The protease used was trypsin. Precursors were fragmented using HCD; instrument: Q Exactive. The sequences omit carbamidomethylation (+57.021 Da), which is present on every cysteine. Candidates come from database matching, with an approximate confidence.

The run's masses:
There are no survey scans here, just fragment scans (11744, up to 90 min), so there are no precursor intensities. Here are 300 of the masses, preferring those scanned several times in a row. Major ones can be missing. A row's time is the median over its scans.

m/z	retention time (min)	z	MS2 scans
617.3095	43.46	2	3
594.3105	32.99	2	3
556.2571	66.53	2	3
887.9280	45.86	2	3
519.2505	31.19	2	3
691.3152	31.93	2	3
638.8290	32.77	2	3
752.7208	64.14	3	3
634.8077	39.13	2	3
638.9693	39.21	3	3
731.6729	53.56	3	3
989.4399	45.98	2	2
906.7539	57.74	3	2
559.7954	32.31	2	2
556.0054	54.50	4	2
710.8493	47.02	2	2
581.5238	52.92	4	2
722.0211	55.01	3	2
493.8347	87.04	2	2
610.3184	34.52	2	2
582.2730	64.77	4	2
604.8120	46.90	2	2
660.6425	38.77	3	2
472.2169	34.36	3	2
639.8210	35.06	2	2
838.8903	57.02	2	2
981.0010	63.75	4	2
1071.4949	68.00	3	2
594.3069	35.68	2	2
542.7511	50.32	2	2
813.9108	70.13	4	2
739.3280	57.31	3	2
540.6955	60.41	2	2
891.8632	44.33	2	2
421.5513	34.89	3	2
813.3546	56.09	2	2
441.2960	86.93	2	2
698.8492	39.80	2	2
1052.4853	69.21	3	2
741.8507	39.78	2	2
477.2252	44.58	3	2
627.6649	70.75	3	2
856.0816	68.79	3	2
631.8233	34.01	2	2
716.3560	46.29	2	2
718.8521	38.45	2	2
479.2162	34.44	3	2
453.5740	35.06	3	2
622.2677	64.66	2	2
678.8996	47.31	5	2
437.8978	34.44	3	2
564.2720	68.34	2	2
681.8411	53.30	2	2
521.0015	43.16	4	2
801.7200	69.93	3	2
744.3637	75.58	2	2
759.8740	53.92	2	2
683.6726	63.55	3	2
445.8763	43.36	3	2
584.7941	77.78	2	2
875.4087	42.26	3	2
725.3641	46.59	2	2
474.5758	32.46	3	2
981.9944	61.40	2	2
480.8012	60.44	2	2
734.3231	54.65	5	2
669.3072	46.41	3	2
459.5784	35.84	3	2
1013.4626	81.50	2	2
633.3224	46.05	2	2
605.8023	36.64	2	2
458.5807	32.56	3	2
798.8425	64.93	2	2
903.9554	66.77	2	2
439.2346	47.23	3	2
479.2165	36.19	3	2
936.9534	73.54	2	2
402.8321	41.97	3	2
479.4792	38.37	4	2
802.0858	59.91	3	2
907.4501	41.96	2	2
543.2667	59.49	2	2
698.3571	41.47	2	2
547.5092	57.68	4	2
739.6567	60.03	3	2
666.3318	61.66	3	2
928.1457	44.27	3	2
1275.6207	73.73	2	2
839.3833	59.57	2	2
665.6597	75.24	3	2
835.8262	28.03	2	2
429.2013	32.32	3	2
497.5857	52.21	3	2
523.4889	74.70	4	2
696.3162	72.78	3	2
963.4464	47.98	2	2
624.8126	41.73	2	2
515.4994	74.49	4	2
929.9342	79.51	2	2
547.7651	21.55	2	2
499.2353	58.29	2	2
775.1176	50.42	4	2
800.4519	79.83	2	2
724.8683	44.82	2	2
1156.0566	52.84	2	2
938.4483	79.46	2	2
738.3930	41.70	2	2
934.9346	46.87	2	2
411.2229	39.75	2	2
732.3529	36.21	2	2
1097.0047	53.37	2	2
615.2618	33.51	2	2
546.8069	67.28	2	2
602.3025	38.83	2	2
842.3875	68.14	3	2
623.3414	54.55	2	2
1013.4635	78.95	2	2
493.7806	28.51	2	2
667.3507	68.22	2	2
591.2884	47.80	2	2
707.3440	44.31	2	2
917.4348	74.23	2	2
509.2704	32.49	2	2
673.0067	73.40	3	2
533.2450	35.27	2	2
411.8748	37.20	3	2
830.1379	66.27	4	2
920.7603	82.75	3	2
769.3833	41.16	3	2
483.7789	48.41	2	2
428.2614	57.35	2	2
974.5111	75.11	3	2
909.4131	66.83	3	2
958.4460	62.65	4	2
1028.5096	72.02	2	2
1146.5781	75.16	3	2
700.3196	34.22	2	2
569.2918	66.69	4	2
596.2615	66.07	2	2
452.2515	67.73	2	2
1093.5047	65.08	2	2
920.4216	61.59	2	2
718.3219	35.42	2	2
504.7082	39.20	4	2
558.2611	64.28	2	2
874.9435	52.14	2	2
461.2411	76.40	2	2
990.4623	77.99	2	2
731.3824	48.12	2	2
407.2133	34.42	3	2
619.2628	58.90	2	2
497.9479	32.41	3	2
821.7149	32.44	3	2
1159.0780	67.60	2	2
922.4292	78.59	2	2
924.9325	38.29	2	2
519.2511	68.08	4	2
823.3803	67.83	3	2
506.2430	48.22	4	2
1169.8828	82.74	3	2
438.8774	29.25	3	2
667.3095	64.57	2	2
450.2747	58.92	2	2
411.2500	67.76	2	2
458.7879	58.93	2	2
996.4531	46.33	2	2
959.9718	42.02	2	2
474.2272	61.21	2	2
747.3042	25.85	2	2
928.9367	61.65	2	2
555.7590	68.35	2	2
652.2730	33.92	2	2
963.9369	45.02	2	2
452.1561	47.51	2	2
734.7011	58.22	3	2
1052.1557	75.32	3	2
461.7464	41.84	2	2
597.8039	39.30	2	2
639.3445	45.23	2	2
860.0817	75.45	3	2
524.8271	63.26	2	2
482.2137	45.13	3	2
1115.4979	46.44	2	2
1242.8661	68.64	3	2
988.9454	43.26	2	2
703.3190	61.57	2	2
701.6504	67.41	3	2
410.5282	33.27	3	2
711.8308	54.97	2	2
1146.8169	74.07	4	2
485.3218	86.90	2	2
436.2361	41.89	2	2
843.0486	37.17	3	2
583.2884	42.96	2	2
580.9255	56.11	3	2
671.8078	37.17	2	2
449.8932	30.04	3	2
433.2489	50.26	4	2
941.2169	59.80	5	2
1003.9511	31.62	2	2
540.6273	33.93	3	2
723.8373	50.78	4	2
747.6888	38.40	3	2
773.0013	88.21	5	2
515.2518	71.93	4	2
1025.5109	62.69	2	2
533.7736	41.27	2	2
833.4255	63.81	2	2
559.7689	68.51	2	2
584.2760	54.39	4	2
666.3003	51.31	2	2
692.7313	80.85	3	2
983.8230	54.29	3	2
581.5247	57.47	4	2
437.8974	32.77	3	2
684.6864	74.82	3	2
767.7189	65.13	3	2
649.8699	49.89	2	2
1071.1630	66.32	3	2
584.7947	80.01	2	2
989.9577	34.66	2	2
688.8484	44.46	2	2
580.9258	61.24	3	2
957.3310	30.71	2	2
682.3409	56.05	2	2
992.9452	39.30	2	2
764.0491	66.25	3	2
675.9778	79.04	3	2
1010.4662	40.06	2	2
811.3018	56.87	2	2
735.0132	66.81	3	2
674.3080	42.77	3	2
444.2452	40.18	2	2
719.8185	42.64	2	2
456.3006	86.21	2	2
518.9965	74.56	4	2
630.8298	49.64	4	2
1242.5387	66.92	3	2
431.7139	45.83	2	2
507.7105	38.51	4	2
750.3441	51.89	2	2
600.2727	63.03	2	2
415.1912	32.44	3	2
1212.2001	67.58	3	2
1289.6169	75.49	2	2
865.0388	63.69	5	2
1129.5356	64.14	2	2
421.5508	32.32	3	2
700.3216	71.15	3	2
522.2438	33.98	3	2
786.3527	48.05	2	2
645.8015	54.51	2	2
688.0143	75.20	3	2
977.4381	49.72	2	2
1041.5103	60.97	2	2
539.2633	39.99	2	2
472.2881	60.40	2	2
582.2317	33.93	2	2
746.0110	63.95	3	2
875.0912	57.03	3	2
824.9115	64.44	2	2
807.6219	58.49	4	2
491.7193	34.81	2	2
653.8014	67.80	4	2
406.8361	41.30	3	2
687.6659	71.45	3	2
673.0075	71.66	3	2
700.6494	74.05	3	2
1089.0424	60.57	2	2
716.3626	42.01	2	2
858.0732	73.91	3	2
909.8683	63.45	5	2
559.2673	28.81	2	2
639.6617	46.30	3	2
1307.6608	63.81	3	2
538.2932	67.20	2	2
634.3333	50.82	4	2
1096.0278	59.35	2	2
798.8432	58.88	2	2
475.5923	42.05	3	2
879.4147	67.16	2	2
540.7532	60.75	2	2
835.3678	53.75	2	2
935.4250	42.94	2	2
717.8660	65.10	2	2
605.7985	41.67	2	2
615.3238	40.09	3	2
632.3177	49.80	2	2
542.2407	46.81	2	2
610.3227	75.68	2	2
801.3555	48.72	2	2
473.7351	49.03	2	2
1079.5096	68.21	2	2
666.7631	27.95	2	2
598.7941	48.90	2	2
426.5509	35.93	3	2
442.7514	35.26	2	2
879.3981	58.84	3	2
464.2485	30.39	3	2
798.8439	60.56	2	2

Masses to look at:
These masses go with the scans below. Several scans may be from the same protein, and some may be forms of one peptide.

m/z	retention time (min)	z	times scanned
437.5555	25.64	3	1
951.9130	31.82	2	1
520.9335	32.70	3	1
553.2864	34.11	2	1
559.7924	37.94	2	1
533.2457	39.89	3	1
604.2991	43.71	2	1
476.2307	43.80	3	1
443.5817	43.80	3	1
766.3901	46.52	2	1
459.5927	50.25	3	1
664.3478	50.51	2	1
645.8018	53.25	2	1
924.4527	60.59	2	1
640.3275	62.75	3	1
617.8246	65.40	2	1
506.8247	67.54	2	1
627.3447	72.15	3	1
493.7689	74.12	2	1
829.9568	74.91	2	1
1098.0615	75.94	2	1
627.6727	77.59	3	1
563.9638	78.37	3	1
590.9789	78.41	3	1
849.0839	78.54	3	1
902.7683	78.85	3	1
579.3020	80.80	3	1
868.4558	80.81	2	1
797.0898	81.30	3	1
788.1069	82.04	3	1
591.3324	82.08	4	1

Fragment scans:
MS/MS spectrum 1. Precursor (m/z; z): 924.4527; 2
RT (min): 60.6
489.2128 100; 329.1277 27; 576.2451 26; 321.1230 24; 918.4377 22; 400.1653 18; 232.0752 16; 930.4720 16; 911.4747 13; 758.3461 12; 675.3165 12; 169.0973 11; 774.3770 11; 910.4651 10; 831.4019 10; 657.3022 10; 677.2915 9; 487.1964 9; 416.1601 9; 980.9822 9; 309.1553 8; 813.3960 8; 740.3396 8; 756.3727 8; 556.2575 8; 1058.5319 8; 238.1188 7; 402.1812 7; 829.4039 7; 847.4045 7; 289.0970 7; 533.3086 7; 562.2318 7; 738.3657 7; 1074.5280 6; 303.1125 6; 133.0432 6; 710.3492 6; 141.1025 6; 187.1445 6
Candidates: {"TTACQIVGVAGLTSPACAA": "secure, 99%"}
Peak labels:
  133.0432 imm C(cam)
  141.1025 int(PA-CO)
  169.0973 int(PA)
  232.0752 int(AC)
  289.0970 int(CQ)
  303.1125 y3-H2O
  321.1230 y3
  329.1277 int(PAC)
  400.1653 int(PACA)
  402.1812 int(CQI)
  416.1601 b4-H2O
  489.2128 y5
  562.2318 b5
  576.2451 y6
  657.3022 b6-H2O
  675.3165 b6
  677.2915 y7
  756.3727 b7-H2O
  774.3770 b7
  813.3960 b8-H2O
  831.4019 b8
  847.4045 y9
  918.4377 y10
  930.4720 b9
  1058.5319 b11
  1074.5280 y12

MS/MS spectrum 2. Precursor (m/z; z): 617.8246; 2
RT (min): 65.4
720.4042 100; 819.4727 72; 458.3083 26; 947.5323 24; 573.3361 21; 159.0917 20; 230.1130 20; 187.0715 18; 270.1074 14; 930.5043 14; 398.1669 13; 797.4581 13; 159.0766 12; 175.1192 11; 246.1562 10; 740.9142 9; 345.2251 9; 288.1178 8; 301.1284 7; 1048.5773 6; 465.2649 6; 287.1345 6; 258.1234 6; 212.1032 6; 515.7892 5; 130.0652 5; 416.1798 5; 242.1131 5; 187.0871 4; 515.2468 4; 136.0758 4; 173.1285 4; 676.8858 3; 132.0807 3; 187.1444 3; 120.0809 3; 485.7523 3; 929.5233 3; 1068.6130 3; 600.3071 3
Candidates: {"DATQVFDLVAR": "secure, 99%"}
Peak labels:
  120.0809 imm F
  159.0766 a2
  175.1192 y1
  187.0715 b2
  212.1032 int(TQ-H2O)
  230.1130 int(TQ)
  246.1562 y2
  270.1074 b3-H2O
  288.1178 b3
  345.2251 y3
  398.1669 b4-H2O
  416.1798 b4
  458.3083 y4
  465.2649 y8-H2O++
  515.2468 b5
  515.7892 y9-H2O++
  573.3361 y5
  720.4042 y6
  819.4727 y7
  929.5233 y8-H2O
  930.5043 y8-NH3
  947.5323 y8
  1048.5773 y9

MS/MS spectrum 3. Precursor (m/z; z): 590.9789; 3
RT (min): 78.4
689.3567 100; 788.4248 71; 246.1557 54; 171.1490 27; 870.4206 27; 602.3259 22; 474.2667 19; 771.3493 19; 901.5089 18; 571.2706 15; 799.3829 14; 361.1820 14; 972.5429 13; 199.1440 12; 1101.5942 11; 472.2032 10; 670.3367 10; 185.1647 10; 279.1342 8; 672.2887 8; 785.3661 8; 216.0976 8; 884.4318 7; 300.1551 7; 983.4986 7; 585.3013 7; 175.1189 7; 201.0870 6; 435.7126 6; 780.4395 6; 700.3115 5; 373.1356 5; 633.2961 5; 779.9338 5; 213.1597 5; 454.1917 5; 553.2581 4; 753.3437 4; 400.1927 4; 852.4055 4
Candidates: {"VVGDAEVEAIVSQLDAR": "secure, 99%"}
Peak labels:
  171.1490 a2
  175.1189 y1
  185.1647 int(IV-CO)
  199.1440 b2
  201.0870 int(AE)
  213.1597 int(IV)
  216.0976 int(SQ)
  246.1557 y2
  300.1551 int(AEV)
  361.1820 y3
  373.1356 int(GDAE)
  474.2667 y4
  553.2581 b6-H2O
  571.2706 b6
  585.3013 prec-NH3+++
  602.3259 y5
  670.3367 b7
  689.3567 y6
  788.4248 y7
  799.3829 b8
  852.4055 b9-H2O
  870.4206 b9
  901.5089 y8
  972.5429 y9
  983.4986 b10
  1101.5942 y10

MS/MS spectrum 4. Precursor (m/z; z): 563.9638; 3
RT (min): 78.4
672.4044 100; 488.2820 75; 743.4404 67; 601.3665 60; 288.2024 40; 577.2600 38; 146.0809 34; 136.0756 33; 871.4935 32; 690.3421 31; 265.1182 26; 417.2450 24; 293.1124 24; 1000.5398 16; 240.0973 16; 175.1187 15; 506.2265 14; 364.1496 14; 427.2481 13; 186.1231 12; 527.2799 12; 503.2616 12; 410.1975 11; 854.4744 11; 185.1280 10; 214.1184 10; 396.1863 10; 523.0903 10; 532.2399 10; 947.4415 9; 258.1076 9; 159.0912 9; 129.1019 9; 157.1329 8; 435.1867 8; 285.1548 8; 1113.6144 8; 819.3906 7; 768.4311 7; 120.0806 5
Candidates: {"YEAAAALEQAALAELR": "secure, 99%"}
Peak labels:
  136.0756 imm Y
  157.1329 int(AL-CO)
  175.1187 y1
  185.1280 int(AL)
  214.1184 int(AAA)
  240.0973 int(EQ-H2O)
  258.1076 int(EQ)
  265.1182 a2
  285.1548 int(AAAA)
  288.2024 y2
  293.1124 b2
  364.1496 b3
  417.2450 y3
  427.2481 y8-H2O++
  435.1867 b4
  488.2820 y4
  506.2265 b5
  577.2600 b6
  601.3665 y5
  672.4044 y6
  690.3421 b7
  743.4404 y7
  819.3906 b8
  854.4744 y8-NH3
  871.4935 y8
  947.4415 b9
  1000.5398 y9
  1113.6144 y10

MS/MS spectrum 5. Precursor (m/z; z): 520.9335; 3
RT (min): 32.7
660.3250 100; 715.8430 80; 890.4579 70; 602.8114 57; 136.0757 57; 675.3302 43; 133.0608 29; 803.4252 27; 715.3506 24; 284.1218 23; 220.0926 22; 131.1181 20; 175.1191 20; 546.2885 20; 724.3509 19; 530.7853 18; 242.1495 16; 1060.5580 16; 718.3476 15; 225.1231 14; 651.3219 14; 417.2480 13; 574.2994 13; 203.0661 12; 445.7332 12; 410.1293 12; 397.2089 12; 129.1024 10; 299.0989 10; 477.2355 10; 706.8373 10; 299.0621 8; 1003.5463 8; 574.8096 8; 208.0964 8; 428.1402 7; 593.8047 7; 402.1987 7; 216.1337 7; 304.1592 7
Candidates: {"IQDGSGLSKEEIER": "secure, 99%"}
Peak labels:
  175.1191 y1
  216.1337 int(SK)
  225.1231 b2-NH3
  242.1495 b2
  304.1592 y2
  417.2480 y3
  445.7332 y7++
  530.7853 y9++
  546.2885 y4
  574.2994 y10++
  593.8047 y11-H2O++
  602.8114 y11++
  651.3219 y12-H2O++
  660.3250 y12++
  675.3302 y5
  715.3506 y13-H2O++
  715.8430 y13-NH3++
  724.3509 y13++
  803.4252 y6
  890.4579 y7
  1003.5463 y8
  1060.5580 y9

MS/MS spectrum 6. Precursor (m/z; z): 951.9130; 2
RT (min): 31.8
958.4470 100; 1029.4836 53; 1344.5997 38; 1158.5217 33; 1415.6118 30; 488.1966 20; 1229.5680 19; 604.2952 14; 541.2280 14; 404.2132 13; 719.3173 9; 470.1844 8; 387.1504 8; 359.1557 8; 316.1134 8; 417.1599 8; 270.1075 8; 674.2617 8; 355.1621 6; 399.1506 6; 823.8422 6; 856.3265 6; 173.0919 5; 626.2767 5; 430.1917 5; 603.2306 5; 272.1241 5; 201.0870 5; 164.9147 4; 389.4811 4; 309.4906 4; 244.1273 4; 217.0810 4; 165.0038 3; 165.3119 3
Candidates: {"AEDTAADAEAPAADAEAADK": "secure, 99%"}
Peak labels:
  173.0919 a2
  201.0870 b2
  217.0810 int(DT)
  244.1273 y2-H2O
  272.1241 int(AEA)
  316.1134 b3
  355.1621 int(PAAD)
  359.1557 int(DTAA)
  387.1504 int(ADAE)
  399.1506 b4-H2O
  404.2132 y4
  417.1599 b4
  470.1844 b5-H2O
  488.1966 b5
  541.2280 b6-H2O
  604.2952 y6
  674.2617 b7
  719.3173 y7
  856.3265 b9-H2O
  958.4470 y10
  1029.4836 y11
  1158.5217 y12
  1229.5680 y13
  1344.5997 y14
  1415.6118 y15

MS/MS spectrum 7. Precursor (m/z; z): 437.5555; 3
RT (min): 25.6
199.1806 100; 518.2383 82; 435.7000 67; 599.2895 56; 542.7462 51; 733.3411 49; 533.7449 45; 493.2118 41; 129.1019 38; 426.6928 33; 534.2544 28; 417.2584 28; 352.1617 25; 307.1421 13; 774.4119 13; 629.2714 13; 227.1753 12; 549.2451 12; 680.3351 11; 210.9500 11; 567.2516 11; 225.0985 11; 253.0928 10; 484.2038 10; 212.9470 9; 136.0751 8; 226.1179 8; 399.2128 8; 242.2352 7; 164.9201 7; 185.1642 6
Candidates: {"LLVDHSQPNCK": "secure, 99%"}
Peak labels:
  129.1019 y1-H2O
  199.1806 a2
  225.0985 int(HS)
  226.1179 int(QP)
  227.1753 b2
  253.0928 int(DH)
  307.1421 y2
  352.1617 int(VDH)
  426.6928 y7-H2O++
  435.7000 y7++
  484.2038 y8-H2O++
  493.2118 y8++
  518.2383 y4
  533.7449 y9-H2O++
  542.7462 y9++
  599.2895 y10++
  629.2714 y5-NH3
  733.3411 y6

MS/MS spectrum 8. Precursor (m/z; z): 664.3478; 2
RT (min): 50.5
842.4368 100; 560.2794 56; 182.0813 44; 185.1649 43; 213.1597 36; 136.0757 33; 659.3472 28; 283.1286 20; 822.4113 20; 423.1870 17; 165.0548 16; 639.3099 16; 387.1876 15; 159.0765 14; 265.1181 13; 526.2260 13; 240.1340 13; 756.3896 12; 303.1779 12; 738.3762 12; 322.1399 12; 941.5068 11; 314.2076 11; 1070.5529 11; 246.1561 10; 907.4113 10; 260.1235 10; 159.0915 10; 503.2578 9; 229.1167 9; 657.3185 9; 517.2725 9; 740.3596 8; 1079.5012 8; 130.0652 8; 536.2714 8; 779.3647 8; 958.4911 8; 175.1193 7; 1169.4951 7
Candidates: {"ASVEVPLDVDGAR": "secure, 99%"}
Peak labels:
  159.0765 b2
  175.1193 y1
  240.1340 b3-H2O
  246.1561 y2
  303.1779 y3
  387.1876 b4
  517.2725 y5
  842.4368 y8
  941.5068 y9
  1070.5529 y10

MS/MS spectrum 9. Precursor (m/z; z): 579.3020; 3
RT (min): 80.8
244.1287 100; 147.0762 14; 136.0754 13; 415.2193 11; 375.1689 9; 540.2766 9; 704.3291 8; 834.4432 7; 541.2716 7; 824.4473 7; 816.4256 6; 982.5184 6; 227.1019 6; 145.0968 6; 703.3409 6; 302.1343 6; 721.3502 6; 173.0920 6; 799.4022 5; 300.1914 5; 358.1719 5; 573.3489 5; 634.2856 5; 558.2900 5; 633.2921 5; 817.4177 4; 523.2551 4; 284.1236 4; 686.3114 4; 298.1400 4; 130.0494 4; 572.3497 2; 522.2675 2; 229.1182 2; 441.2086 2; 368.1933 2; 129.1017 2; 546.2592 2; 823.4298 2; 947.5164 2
Candidates: {"TANATVYLIDSVLMPQ": "secure, 99%"}
Peak labels:
  130.0494 y1-NH3
  136.0754 imm Y
  145.0968 a2
  147.0762 y1
  173.0920 b2
  227.1019 y2-NH3
  229.1182 int(ID)
  244.1287 y2
  284.1236 int(DSV-H2O)
  300.1914 int(SVL)
  302.1343 int(DSV)
  358.1719 b4
  375.1689 y3
  415.2193 int(IDSV)
  441.2086 b5-H2O
  540.2766 b6-H2O
  558.2900 b6
  703.3409 b7-H2O
  704.3291 b7-NH3
  721.3502 b7
  816.4256 b8-H2O
  947.5164 b9

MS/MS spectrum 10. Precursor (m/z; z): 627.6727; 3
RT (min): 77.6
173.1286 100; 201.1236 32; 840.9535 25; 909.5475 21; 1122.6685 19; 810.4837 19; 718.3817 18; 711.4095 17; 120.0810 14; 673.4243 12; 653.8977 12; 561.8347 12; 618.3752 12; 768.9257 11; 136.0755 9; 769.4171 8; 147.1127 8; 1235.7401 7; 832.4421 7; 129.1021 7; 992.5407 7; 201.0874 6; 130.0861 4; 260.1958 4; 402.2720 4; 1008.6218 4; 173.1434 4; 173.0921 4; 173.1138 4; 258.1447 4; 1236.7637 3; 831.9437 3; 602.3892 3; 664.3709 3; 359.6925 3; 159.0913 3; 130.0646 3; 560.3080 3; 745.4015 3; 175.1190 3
Candidates: {"SLGSDN[Deamidated]AINVVHATVAALK": "secure, 98%"}
Peak labels:
  129.1021 y1-H2O
  130.0861 y1-NH3
  147.1127 y1
  173.0921 int(AT)
  173.1286 a2
  201.1236 b2
  258.1447 b3
  260.1958 y2
  402.2720 y4
  561.8347 y11++
  602.3892 y6
  618.3752 y12++
  653.8977 y13++
  673.4243 y7
  711.4095 y14++
  768.9257 y15++
  810.4837 y8
  831.9437 y17-H2O++
  832.4421 y17-NH3++
  840.9535 y17++
  909.5475 y9
  1008.6218 y10
  1122.6685 y11
  1235.7401 y12

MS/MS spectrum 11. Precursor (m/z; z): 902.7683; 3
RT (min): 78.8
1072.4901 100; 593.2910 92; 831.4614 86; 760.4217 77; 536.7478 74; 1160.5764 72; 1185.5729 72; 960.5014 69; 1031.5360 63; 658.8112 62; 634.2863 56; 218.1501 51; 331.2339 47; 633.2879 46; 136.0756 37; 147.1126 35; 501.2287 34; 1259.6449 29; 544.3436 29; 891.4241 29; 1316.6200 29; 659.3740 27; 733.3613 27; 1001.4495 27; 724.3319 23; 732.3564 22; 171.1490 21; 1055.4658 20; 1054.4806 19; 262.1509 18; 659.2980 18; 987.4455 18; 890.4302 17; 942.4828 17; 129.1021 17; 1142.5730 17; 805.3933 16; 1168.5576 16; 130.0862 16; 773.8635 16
Candidates: {"VVSGSGDNADVAIMMVEAEATDNVIAK": "secure, 99%"}
Peak labels:
  129.1021 y1-H2O
  130.0862 y1-NH3
  147.1126 y1
  171.1490 a2
  218.1501 y2
  331.2339 y3
  544.3436 y5
  659.3740 y6
  760.4217 y7
  831.4614 y8
  942.4828 y9-H2O
  960.5014 y9
  1001.4495 b11
  1031.5360 y10
  1054.4806 b12-H2O
  1055.4658 b12-NH3
  1072.4901 b12
  1142.5730 y11-H2O
  1160.5764 y11
  1168.5576 b13-NH3
  1185.5729 b13
  1259.6449 y12
  1316.6200 b14

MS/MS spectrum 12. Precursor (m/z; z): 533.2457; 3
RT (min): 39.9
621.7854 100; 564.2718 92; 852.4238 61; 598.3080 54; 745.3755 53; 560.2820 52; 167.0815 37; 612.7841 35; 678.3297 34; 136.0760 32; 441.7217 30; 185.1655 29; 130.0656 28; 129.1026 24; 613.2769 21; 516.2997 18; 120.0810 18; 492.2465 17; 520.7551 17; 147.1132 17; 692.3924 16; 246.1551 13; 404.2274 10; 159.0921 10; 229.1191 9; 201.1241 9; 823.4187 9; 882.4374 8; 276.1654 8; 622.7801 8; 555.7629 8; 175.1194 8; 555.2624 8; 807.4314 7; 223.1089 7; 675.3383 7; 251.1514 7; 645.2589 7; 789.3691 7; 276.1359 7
Candidates: {"[Gln->pyro-Glu]-QMLDSGTHFGHQTR": "secure, 99%"}
Peak labels:
  120.0810 imm F
  175.1194 y1
  201.1241 int(LD-CO)
  229.1191 int(LD)
  276.1654 y2
  404.2274 y3
  441.7217 y7++
  492.2465 y8++
  520.7551 y9++
  555.2624 y10-H2O++
  555.7629 y10-NH3++
  564.2718 y10++
  598.3080 y5
  612.7841 y11-H2O++
  613.2769 y11-NH3++
  621.7854 y11++
  678.3297 y12++
  745.3755 y6
  882.4374 y7

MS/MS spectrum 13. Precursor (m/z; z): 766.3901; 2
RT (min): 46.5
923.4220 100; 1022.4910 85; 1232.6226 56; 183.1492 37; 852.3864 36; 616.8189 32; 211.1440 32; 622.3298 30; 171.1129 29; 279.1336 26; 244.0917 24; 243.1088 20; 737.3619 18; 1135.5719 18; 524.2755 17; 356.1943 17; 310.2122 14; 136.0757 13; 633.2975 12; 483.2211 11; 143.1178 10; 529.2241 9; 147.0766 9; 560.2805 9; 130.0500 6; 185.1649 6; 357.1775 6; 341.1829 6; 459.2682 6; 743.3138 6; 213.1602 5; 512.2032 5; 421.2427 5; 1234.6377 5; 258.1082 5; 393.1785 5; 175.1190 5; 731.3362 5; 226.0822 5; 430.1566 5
Candidates: {"VAEPIVADDYAVNR": "secure, 99%"}
Peak labels:
  136.0757 imm Y
  143.1178 a2
  171.1129 b2
  175.1190 y1
  183.1492 int(PI-CO)
  185.1649 int(IV-CO)
  211.1440 int(PI)
  213.1602 int(IV)
  310.2122 int(PIV)
  459.2682 y4
  616.8189 y11++
  622.3298 y5
  737.3619 y6
  852.3864 y7
  923.4220 y8
  1022.4910 y9
  1135.5719 y10
  1232.6226 y11

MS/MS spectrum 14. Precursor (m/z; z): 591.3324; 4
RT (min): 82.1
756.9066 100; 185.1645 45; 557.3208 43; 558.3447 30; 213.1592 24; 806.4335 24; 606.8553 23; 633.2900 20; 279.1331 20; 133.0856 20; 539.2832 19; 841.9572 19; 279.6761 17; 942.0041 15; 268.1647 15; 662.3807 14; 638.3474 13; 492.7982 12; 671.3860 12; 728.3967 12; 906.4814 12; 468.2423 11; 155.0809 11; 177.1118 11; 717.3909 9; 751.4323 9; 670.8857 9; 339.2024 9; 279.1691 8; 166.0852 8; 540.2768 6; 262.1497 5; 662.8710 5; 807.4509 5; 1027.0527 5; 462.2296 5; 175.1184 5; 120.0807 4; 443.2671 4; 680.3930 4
Candidates: {"VLPGIAEAVGDQVEVVLDGGIRR": "secure, 99%"}
Peak labels:
  155.0809 int(PG)
  175.1184 y1
  185.1645 a2
  213.1592 b2
  268.1647 int(LPG)
  279.6761 y5++
  339.2024 int(PGIA)
  443.2671 y8++
  468.2423 int(PGIAE)
  492.7982 y9++
  539.2832 int(PGIAEA)
  557.3208 y10++
  558.3447 y5
  606.8553 y11++
  662.3807 b7-H2O
  670.8857 y12++
  671.3860 y12++ isotope
  680.3930 b7
  717.3909 y21+++
  728.3967 y13++
  751.4323 b8
  756.9066 y14++
  841.9572 y16++
  906.4814 y17++
  942.0041 y18++
  1027.0527 y20++

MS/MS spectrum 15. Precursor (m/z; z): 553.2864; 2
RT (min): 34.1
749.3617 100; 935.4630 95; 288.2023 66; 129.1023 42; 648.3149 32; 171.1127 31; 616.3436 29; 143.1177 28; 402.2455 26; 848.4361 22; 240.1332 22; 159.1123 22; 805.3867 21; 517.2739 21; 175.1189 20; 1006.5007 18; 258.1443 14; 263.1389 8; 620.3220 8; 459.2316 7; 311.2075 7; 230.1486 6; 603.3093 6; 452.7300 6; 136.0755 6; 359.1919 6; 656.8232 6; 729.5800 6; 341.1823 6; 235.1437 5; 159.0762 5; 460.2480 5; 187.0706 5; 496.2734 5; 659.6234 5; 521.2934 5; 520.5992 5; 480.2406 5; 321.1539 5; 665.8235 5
Candidates: {"VASVTMDQVR": "secure, 99%"}
Peak labels:
  143.1177 a2
  159.0762 int(AS)
  171.1127 b2
  175.1189 y1
  230.1486 a3
  240.1332 b3-H2O
  258.1443 b3
  359.1919 int(ASVT)
  402.2455 y3
  459.2316 y8-H2O++
  517.2739 y4
  648.3149 y5
  749.3617 y6
  848.4361 y7
  935.4630 y8
  1006.5007 y9

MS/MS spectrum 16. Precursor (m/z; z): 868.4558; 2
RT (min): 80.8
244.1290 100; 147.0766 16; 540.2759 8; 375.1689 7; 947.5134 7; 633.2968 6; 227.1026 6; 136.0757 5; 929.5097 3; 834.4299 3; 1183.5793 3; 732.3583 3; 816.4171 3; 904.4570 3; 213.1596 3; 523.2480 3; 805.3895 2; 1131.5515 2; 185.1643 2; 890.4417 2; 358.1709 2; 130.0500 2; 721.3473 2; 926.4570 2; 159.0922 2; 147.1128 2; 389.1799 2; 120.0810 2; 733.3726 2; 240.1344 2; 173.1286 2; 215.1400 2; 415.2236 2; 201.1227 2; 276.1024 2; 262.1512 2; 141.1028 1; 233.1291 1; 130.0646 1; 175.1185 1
The same neutral mass as scan 9, at another charge and at about the same time. The peaks in common include that scan's b4, b7, b9, y1, y2 and y3.
Candidates: {"TANATVYLIDSVLMPQ": "probable, 90%"}
Peak labels:
  130.0500 y1-NH3
  136.0757 imm Y
  147.0766 y1
  173.1286 int(TV-CO)
  185.1643 int(VL-CO)
  201.1227 int(TV)
  213.1596 int(VL)
  227.1026 y2-NH3
  244.1290 y2
  358.1709 b4
  375.1689 y3
  540.2759 b6-H2O
  721.3473 b7
  816.4171 b8-H2O
  834.4299 b8
  929.5097 b9-H2O
  947.5134 b9
  1131.5515 b11-H2O

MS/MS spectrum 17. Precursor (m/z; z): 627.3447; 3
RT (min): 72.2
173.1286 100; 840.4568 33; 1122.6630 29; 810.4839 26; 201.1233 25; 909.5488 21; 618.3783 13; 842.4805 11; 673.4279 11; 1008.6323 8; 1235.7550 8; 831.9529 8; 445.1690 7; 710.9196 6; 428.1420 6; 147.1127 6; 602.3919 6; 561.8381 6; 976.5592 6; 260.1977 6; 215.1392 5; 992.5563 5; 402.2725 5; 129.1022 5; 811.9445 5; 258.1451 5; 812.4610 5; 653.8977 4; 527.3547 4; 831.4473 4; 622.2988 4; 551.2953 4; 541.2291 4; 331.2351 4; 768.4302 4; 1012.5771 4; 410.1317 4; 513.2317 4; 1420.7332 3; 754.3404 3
Compared with scan 10, this peptide measures about 0.98 Da lighter. Shared peaks include scan 10's y8, y9, y10, y11, y11++, y12, y12++ and y13++. Moved by the same mass, divided by the ion's charge: scan 10's y14++ to 710.9196, y15++ to 768.4302, y17++ to 840.4568.
Candidates: {"SLGSDNAINVVHATVAALK": "secure, 99%"}
Peak labels:
  129.1022 y1-H2O
  147.1127 y1
  173.1286 a2
  201.1233 b2
  258.1451 b3
  260.1977 y2
  331.2351 y3
  402.2725 y4
  561.8381 y11++
  602.3919 y6
  618.3783 y12++
  653.8977 y13++
  673.4279 y7
  710.9196 y14++
  768.4302 y15++
  810.4839 y8
  811.9445 y16++
  831.4473 y17-H2O++
  831.9529 y17-NH3++
  840.4568 y17++
  909.5488 y9
  1008.6323 y10
  1122.6630 y11
  1235.7550 y12

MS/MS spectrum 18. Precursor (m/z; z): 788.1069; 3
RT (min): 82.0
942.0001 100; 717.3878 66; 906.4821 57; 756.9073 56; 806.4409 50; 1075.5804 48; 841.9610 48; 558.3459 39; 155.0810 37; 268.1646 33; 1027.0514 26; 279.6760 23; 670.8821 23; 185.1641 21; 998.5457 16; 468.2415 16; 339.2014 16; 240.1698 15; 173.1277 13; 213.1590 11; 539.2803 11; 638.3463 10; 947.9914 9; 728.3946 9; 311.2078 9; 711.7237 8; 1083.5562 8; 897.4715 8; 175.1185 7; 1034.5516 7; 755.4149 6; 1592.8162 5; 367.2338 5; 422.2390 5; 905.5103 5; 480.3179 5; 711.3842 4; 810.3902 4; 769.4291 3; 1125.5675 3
Same neutral mass as scan 14, at another charge and at about the same time. Shared peaks include that scan's y12++, y13++, y14++, y16++, y17++, y18++, y20++ and y21+++.
Candidates: {"VLPGIAEAVGDQVEVVLDGGIRR": "secure, 99%"}
Peak labels:
  155.0810 int(PG)
  175.1185 y1
  185.1641 a2
  213.1590 b2
  268.1646 int(LPG)
  279.6760 y5++
  339.2014 int(PGIA)
  367.2338 b4
  468.2415 int(PGIAE)
  480.3179 b5
  539.2803 int(PGIAEA)
  558.3459 y5
  670.8821 y12++
  717.3878 y21+++
  728.3946 y13++
  756.9073 y14++
  769.4291 y7-NH3
  806.4409 y15++
  841.9610 y16++
  897.4715 y17-H2O++
  906.4821 y17++
  942.0001 y18++
  998.5457 y19++
  1027.0514 y20++
  1075.5804 y21++

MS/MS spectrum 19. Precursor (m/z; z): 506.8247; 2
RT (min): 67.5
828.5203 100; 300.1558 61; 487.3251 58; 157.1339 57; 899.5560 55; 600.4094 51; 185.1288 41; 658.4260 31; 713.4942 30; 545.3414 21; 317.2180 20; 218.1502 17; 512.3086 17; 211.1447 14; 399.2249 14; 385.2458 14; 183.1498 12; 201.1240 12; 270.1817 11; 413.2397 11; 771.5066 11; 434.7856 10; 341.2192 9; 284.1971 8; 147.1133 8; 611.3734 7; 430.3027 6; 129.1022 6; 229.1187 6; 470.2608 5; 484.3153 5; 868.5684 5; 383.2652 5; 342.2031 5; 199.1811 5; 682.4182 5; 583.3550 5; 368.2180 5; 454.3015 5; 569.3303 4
Candidates: {"LADLIGLVAK": "secure, 99%"}
Peak labels:
  129.1022 y1-H2O
  147.1133 y1
  157.1339 a2
  185.1288 b2
  201.1240 y2-NH3
  218.1502 y2
  229.1187 int(DL)
  270.1817 int(GLV)
  284.1971 int(LIG)
  300.1558 b3
  317.2180 y3
  341.2192 int(GLVA)
  342.2031 int(DLI)
  383.2652 int(IGLV)
  385.2458 a4
  399.2249 int(DLIG)
  413.2397 b4
  430.3027 y4
  487.3251 y5
  600.4094 y6
  713.4942 y7
  828.5203 y8
  899.5560 y9

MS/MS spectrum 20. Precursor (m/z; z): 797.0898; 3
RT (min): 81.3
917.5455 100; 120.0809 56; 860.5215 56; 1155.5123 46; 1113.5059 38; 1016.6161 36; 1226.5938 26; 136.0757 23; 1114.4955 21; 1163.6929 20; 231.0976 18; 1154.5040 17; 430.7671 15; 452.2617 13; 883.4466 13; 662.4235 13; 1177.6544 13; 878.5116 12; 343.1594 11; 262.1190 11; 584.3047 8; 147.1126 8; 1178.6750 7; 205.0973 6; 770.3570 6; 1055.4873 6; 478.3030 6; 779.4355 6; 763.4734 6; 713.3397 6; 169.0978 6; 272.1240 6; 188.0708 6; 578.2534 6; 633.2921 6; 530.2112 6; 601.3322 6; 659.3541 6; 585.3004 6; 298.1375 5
Candidates: {"AAAEAGIEGLDDLFVGPTAIAFIK": "secure, 99%"}
Peak labels:
  120.0809 imm F
  147.1126 y1
  272.1240 int(AAE)
  343.1594 b4
  430.7671 y8++
  478.3030 y4
  584.3047 b7
  601.3322 int(PTAIAF)
  662.4235 y6
  713.3397 b8
  763.4734 y7
  770.3570 b9
  860.5215 y8
  883.4466 b10
  917.5455 y9
  1016.6161 y10
  1113.5059 b12
  1163.6929 y11
  1226.5938 b13

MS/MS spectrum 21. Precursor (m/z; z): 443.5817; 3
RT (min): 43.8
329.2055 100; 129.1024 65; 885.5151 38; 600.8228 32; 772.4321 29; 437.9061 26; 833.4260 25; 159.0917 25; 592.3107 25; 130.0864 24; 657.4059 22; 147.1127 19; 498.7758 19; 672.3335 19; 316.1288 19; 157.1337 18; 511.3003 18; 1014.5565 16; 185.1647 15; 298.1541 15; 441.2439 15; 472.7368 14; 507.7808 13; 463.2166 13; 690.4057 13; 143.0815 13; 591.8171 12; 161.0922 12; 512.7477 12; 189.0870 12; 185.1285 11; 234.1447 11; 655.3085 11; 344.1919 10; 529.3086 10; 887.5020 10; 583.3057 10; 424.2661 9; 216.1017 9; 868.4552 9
Candidates: {"KWELDGRPLSK": "secure, 99%"}
Peak labels:
  129.1024 y1-H2O
  130.0864 y1-NH3
  147.1127 y1
  159.0917 imm W
  234.1447 y2
  298.1541 b2-NH3
  316.1288 int(WE)
  329.2055 y6++
  424.2661 int(GRPL)
  437.9061 prec-NH3+++
  498.7758 y9-H2O++
  507.7808 y9++
  583.3057 b10-NH3++
  591.8171 b10++
  592.3107 y10-NH3++
  600.8228 y10++
  655.3085 b5-NH3
  657.4059 y6
  672.3335 b5
  772.4321 y7
  885.5151 y8
  1014.5565 y9

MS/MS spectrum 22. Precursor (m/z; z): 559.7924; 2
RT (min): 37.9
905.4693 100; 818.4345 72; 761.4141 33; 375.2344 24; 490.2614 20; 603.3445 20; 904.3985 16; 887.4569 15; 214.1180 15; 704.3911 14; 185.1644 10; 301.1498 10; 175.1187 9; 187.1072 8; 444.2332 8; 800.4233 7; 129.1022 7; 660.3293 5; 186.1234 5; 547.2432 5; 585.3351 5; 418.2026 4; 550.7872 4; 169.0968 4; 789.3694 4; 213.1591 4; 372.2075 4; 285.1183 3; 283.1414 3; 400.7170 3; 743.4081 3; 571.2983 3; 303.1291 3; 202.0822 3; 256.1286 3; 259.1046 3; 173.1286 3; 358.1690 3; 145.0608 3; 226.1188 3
Candidates: {"GGVSGGTIDSLR": "secure, 99%"}
Peak labels:
  145.0608 int(SG)
  169.0968 int(VS-H2O)
  175.1187 y1
  186.1234 a3
  187.1072 int(VS)
  202.0822 int(SGG)
  214.1180 b3
  283.1414 b4-H2O
  301.1498 b4
  303.1291 int(SGGT)
  358.1690 b5
  372.2075 y7-H2O++
  375.2344 y3
  400.7170 y8-H2O++
  444.2332 y9-H2O++
  490.2614 y4
  550.7872 prec-H2O++
  585.3351 y5-H2O
  603.3445 y5
  704.3911 y6
  743.4081 y7-H2O
  761.4141 y7
  800.4233 y8-H2O
  818.4345 y8
  887.4569 y9-H2O
  905.4693 y9

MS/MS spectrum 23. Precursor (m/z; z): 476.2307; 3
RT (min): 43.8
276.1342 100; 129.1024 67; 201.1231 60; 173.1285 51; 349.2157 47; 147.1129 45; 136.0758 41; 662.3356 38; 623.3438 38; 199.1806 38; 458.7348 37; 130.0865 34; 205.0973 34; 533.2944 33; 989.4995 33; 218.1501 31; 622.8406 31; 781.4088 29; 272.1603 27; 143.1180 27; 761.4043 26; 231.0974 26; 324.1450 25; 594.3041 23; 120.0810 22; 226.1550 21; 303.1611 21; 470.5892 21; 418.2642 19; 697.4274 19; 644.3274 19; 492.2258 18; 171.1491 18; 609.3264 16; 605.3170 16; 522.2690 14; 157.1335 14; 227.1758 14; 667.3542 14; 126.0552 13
Candidates: {"NWHPMVEDTVAK": "secure, 99%"}
Peak labels:
  129.1024 y1-H2O
  130.0865 y1-NH3
  147.1129 y1
  201.1231 y2-NH3
  218.1501 y2
  272.1603 int(TVA)
  418.2642 y4
  533.2944 y5
  644.3274 y6-H2O
  662.3356 y6
  761.4043 y7
  989.4995 y9

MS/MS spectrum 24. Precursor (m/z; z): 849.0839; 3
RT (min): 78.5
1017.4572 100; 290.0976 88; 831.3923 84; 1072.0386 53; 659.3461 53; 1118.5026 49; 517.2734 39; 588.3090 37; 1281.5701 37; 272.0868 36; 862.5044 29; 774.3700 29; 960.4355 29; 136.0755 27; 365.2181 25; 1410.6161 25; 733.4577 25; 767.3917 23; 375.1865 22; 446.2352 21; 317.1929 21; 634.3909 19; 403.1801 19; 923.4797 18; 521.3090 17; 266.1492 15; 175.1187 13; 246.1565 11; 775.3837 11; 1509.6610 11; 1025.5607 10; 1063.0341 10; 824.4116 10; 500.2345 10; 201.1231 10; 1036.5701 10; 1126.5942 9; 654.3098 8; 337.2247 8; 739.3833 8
Candidates: {"SSDLPPAVGVLVEYTGEGDAAAEAAR": "secure, 99%"}
Peak labels:
  136.0755 imm Y
  175.1187 y1
  246.1565 y2
  266.1492 int(PPA)
  272.0868 b3-H2O
  290.0976 b3
  317.1929 y3
  365.2181 int(PPAV)
  375.1865 a4
  403.1801 b4
  446.2352 y4
  500.2345 b5
  517.2734 y5
  521.3090 int(PPAVGV)
  588.3090 y6
  659.3461 y7
  767.3917 b8
  774.3700 y8
  824.4116 b9
  831.3923 y9
  923.4797 b10
  960.4355 y10
  1017.4572 y11
  1036.5701 b11
  1063.0341 y22-H2O++
  1072.0386 y22++
  1118.5026 y12
  1281.5701 y13
  1410.6161 y14
  1509.6610 y15

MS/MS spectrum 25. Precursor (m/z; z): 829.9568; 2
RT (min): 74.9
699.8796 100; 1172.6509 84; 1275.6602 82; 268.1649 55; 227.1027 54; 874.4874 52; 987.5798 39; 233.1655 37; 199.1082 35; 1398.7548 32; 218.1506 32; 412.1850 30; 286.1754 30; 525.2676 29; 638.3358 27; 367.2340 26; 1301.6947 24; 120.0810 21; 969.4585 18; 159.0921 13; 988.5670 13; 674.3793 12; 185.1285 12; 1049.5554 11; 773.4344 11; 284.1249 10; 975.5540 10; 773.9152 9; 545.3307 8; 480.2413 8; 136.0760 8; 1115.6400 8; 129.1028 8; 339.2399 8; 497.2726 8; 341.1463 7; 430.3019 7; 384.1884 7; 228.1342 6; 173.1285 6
Candidates: {"LFPEGGAITVEDLVAK": "secure, 99%"}
Peak labels:
  120.0810 imm F
  129.1028 y1-H2O
  185.1285 int(AI)
  199.1082 int(PE-CO)
  218.1506 y2
  227.1027 int(PE)
  233.1655 a2
  268.1649 int(AIT-H2O)
  284.1249 int(PEG)
  286.1754 int(AIT)
  341.1463 int(PEGG)
  412.1850 int(PEGGA)
  430.3019 y4
  525.2676 int(PEGGAI)
  545.3307 y5
  674.3793 y6
  699.8796 y14++
  773.4344 y7
  874.4874 y8
  987.5798 y9
  1115.6400 y11
  1172.6509 y12
  1301.6947 y13
  1398.7548 y14

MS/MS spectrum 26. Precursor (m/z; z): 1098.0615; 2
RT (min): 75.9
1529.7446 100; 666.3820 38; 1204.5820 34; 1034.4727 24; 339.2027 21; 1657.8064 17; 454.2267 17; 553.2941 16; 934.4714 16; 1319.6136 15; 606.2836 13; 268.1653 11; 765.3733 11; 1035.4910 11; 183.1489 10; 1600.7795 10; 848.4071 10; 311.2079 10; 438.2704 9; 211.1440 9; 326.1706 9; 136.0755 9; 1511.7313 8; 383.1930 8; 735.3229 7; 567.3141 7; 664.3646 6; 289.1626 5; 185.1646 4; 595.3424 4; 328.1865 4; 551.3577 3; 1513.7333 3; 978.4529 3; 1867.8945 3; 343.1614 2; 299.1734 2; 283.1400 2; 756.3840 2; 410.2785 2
Candidates: {"VIDPLGAPIDGLGEIESTENR": "secure, 99%"}
Peak labels:
  183.1489 int(PL-CO)
  185.1646 a2
  211.1440 int(PL)
  268.1653 int(PLG)
  289.1626 y2
  326.1706 int(IDP)
  328.1865 b3
  339.2027 int(PLGA)
  343.1614 int(DGLG)
  383.1930 int(DPLG)
  553.2941 int(PIDGLG)
  595.3424 b6
  606.2836 y5
  666.3820 b7
  735.3229 y6
  765.3733 y14++
  848.4071 y7
  934.4714 y18++
  1034.4727 y9
  1204.5820 y11
  1319.6136 y12
  1511.7313 y14-H2O
  1529.7446 y14
  1600.7795 y15
  1657.8064 y16

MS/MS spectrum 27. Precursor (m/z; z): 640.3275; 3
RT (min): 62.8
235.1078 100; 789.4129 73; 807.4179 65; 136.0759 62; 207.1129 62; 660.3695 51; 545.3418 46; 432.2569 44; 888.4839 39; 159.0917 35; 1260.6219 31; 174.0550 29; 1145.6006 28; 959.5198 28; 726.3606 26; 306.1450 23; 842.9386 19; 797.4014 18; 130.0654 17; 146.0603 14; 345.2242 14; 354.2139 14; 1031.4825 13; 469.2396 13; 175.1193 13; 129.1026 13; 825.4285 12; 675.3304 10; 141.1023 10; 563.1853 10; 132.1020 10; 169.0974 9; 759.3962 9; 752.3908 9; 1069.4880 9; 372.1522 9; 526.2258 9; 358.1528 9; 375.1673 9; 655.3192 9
Candidates: {"YAAPAGKDWAVEDLSGLR": "secure, 99%"}
Peak labels:
  136.0759 imm Y
  141.1023 int(AP-CO)
  159.0917 imm W
  169.0974 int(AP)
  175.1193 y1
  207.1129 a2
  235.1078 b2
  306.1450 b3
  345.2242 y3
  354.2139 int(PAGK)
  432.2569 y4
  469.2396 int(PAGKD)
  545.3418 y5
  655.3192 int(PAGKDW)
  660.3695 y6
  789.4129 y7
  807.4179 y15++
  842.9386 y16++
  888.4839 y8
  959.5198 y9
  1145.6006 y10
  1260.6219 y11

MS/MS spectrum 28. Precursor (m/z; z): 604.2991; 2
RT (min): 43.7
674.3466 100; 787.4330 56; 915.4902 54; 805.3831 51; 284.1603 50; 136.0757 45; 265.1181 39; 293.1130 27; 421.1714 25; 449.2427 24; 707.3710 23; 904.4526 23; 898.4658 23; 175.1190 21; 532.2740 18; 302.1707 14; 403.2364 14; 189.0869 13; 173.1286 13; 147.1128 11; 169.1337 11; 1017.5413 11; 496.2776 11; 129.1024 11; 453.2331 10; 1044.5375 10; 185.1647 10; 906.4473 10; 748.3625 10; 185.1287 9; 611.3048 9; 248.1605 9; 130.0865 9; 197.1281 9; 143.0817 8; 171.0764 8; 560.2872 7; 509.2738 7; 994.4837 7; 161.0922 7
Candidates: {"YEQLAAEIDR": "secure, 99%"}
Peak labels:
  136.0757 imm Y
  143.0817 int(AA)
  175.1190 y1
  185.1287 int(LA)
  265.1181 a2
  293.1130 b2
  403.2364 y3
  421.1714 b3
  449.2427 y8-H2O++
  532.2740 y4
  674.3466 y6
  787.4330 y7
  805.3831 b7
  898.4658 y8-NH3
  915.4902 y8
  1044.5375 y9
Further peaks fit a co-eluting peptide: STLVGHDTFTK (2+), giving y1 147.1128, b2 189.0869, y2 248.1605, b3 302.1707, y4 496.2776, y5 611.3048, y6 748.3625, y8 904.4526, y9 1017.5413

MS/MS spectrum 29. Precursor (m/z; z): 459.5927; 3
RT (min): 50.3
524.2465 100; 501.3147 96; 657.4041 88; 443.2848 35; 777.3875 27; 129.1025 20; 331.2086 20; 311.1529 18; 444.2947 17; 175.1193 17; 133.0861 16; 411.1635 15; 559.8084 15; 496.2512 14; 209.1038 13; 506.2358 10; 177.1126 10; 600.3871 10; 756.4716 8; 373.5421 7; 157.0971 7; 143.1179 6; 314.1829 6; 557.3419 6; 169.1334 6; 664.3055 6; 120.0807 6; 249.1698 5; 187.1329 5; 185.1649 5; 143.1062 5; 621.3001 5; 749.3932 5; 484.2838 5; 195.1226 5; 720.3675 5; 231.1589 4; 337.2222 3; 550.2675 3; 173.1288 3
Candidates: {"AHSDIPVGVGLGVR": "secure, 99%"}
Peak labels:
  129.1025 int(VG-CO)
  157.0971 int(VG)
  175.1193 y1
  209.1038 b2
  311.1529 b6++
  314.1829 y3-NH3
  331.2086 y3
  411.1635 b4
  444.2947 y4
  484.2838 y5-NH3
  496.2512 a5
  501.3147 y5
  506.2358 b5-H2O
  524.2465 b5
  600.3871 y6
  621.3001 b6
  657.4041 y7
  720.3675 b7
  749.3932 a8
  756.4716 y8
  777.3875 b8

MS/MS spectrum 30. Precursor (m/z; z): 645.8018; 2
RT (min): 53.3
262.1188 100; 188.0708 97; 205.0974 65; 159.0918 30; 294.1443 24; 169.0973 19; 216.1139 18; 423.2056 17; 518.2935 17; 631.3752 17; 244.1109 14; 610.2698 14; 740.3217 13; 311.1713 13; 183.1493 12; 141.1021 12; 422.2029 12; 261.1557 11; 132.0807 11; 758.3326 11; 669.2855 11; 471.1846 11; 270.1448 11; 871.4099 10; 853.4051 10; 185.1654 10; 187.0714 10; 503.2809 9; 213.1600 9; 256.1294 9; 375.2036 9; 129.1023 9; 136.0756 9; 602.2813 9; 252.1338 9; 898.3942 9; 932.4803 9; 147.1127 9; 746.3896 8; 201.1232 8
Candidates: {"ADGDDWILNGSK": "probable, 90%"}
Peak labels:
  129.1023 y1-H2O
  147.1127 y1
  159.0918 imm W
  187.0714 b2
  518.2935 y5
  631.3752 y6
  932.4803 y8

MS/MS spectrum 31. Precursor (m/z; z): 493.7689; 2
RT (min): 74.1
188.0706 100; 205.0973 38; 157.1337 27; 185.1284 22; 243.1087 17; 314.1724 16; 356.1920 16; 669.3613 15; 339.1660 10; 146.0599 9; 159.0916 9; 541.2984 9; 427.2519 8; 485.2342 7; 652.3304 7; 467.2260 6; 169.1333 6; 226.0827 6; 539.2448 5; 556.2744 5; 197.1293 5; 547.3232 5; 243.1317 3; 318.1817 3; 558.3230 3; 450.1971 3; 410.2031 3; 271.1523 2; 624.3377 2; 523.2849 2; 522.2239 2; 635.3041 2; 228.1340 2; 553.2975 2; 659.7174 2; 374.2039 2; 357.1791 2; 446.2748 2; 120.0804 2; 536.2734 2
Candidates: {"AIELNQIW": "secure, 99%"}
Peak labels:
  157.1337 a2
  159.0916 imm W
  185.1284 b2
  205.0973 y1
  228.1340 int(LN)
  243.1087 int(NQ)
  243.1317 int(IE)
  314.1724 b3
  318.1817 y2
  339.1660 int(ELN-H2O)
  356.1920 int(LNQ)
  357.1791 int(ELN)
  427.2519 b4
  485.2342 int(ELNQ)
  523.2849 b5-H2O
  541.2984 b5
  652.3304 b6-NH3
  669.3613 b6

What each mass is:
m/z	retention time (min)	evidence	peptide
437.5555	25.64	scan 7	LLVDHSQPNCK
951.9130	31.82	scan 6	AEDTAADAEAPAADAEAADK
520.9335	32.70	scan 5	IQDGSGLSKEEIER
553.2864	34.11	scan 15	VASVTMDQVR
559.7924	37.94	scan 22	GGVSGGTIDSLR
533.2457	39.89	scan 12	[Gln->pyro-Glu]-QMLDSGTHFGHQTR
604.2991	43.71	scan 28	YEQLAAEIDR
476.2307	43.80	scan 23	NWHPMVEDTVAK
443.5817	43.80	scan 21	KWELDGRPLSK
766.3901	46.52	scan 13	VAEPIVADDYAVNR
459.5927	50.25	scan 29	AHSDIPVGVGLGVR
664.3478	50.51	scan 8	ASVEVPLDVDGAR
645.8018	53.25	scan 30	ADGDDWILNGSK
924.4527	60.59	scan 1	TTACQIVGVAGLTSPACAA
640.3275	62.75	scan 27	YAAPAGKDWAVEDLSGLR
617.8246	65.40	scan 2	DATQVFDLVAR
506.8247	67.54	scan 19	LADLIGLVAK
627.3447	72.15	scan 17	SLGSDNAINVVHATVAALK
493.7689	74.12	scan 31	AIELNQIW
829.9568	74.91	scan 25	LFPEGGAITVEDLVAK
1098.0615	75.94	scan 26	VIDPLGAPIDGLGEIESTENR
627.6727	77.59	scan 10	SLGSDN[Deamidated]AINVVHATVAALK
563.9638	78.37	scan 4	YEAAAALEQAALAELR
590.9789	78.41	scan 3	VVGDAEVEAIVSQLDAR
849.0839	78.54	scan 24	SSDLPPAVGVLVEYTGEGDAAAEAAR
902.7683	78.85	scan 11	VVSGSGDNADVAIMMVEAEATDNVIAK
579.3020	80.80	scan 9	TANATVYLIDSVLMPQ
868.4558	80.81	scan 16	TANATVYLIDSVLMPQ
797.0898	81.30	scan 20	AAAEAGIEGLDDLFVGPTAIAFIK
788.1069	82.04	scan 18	VLPGIAEAVGDQVEVVLDGGIRR
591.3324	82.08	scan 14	VLPGIAEAVGDQVEVVLDGGIRR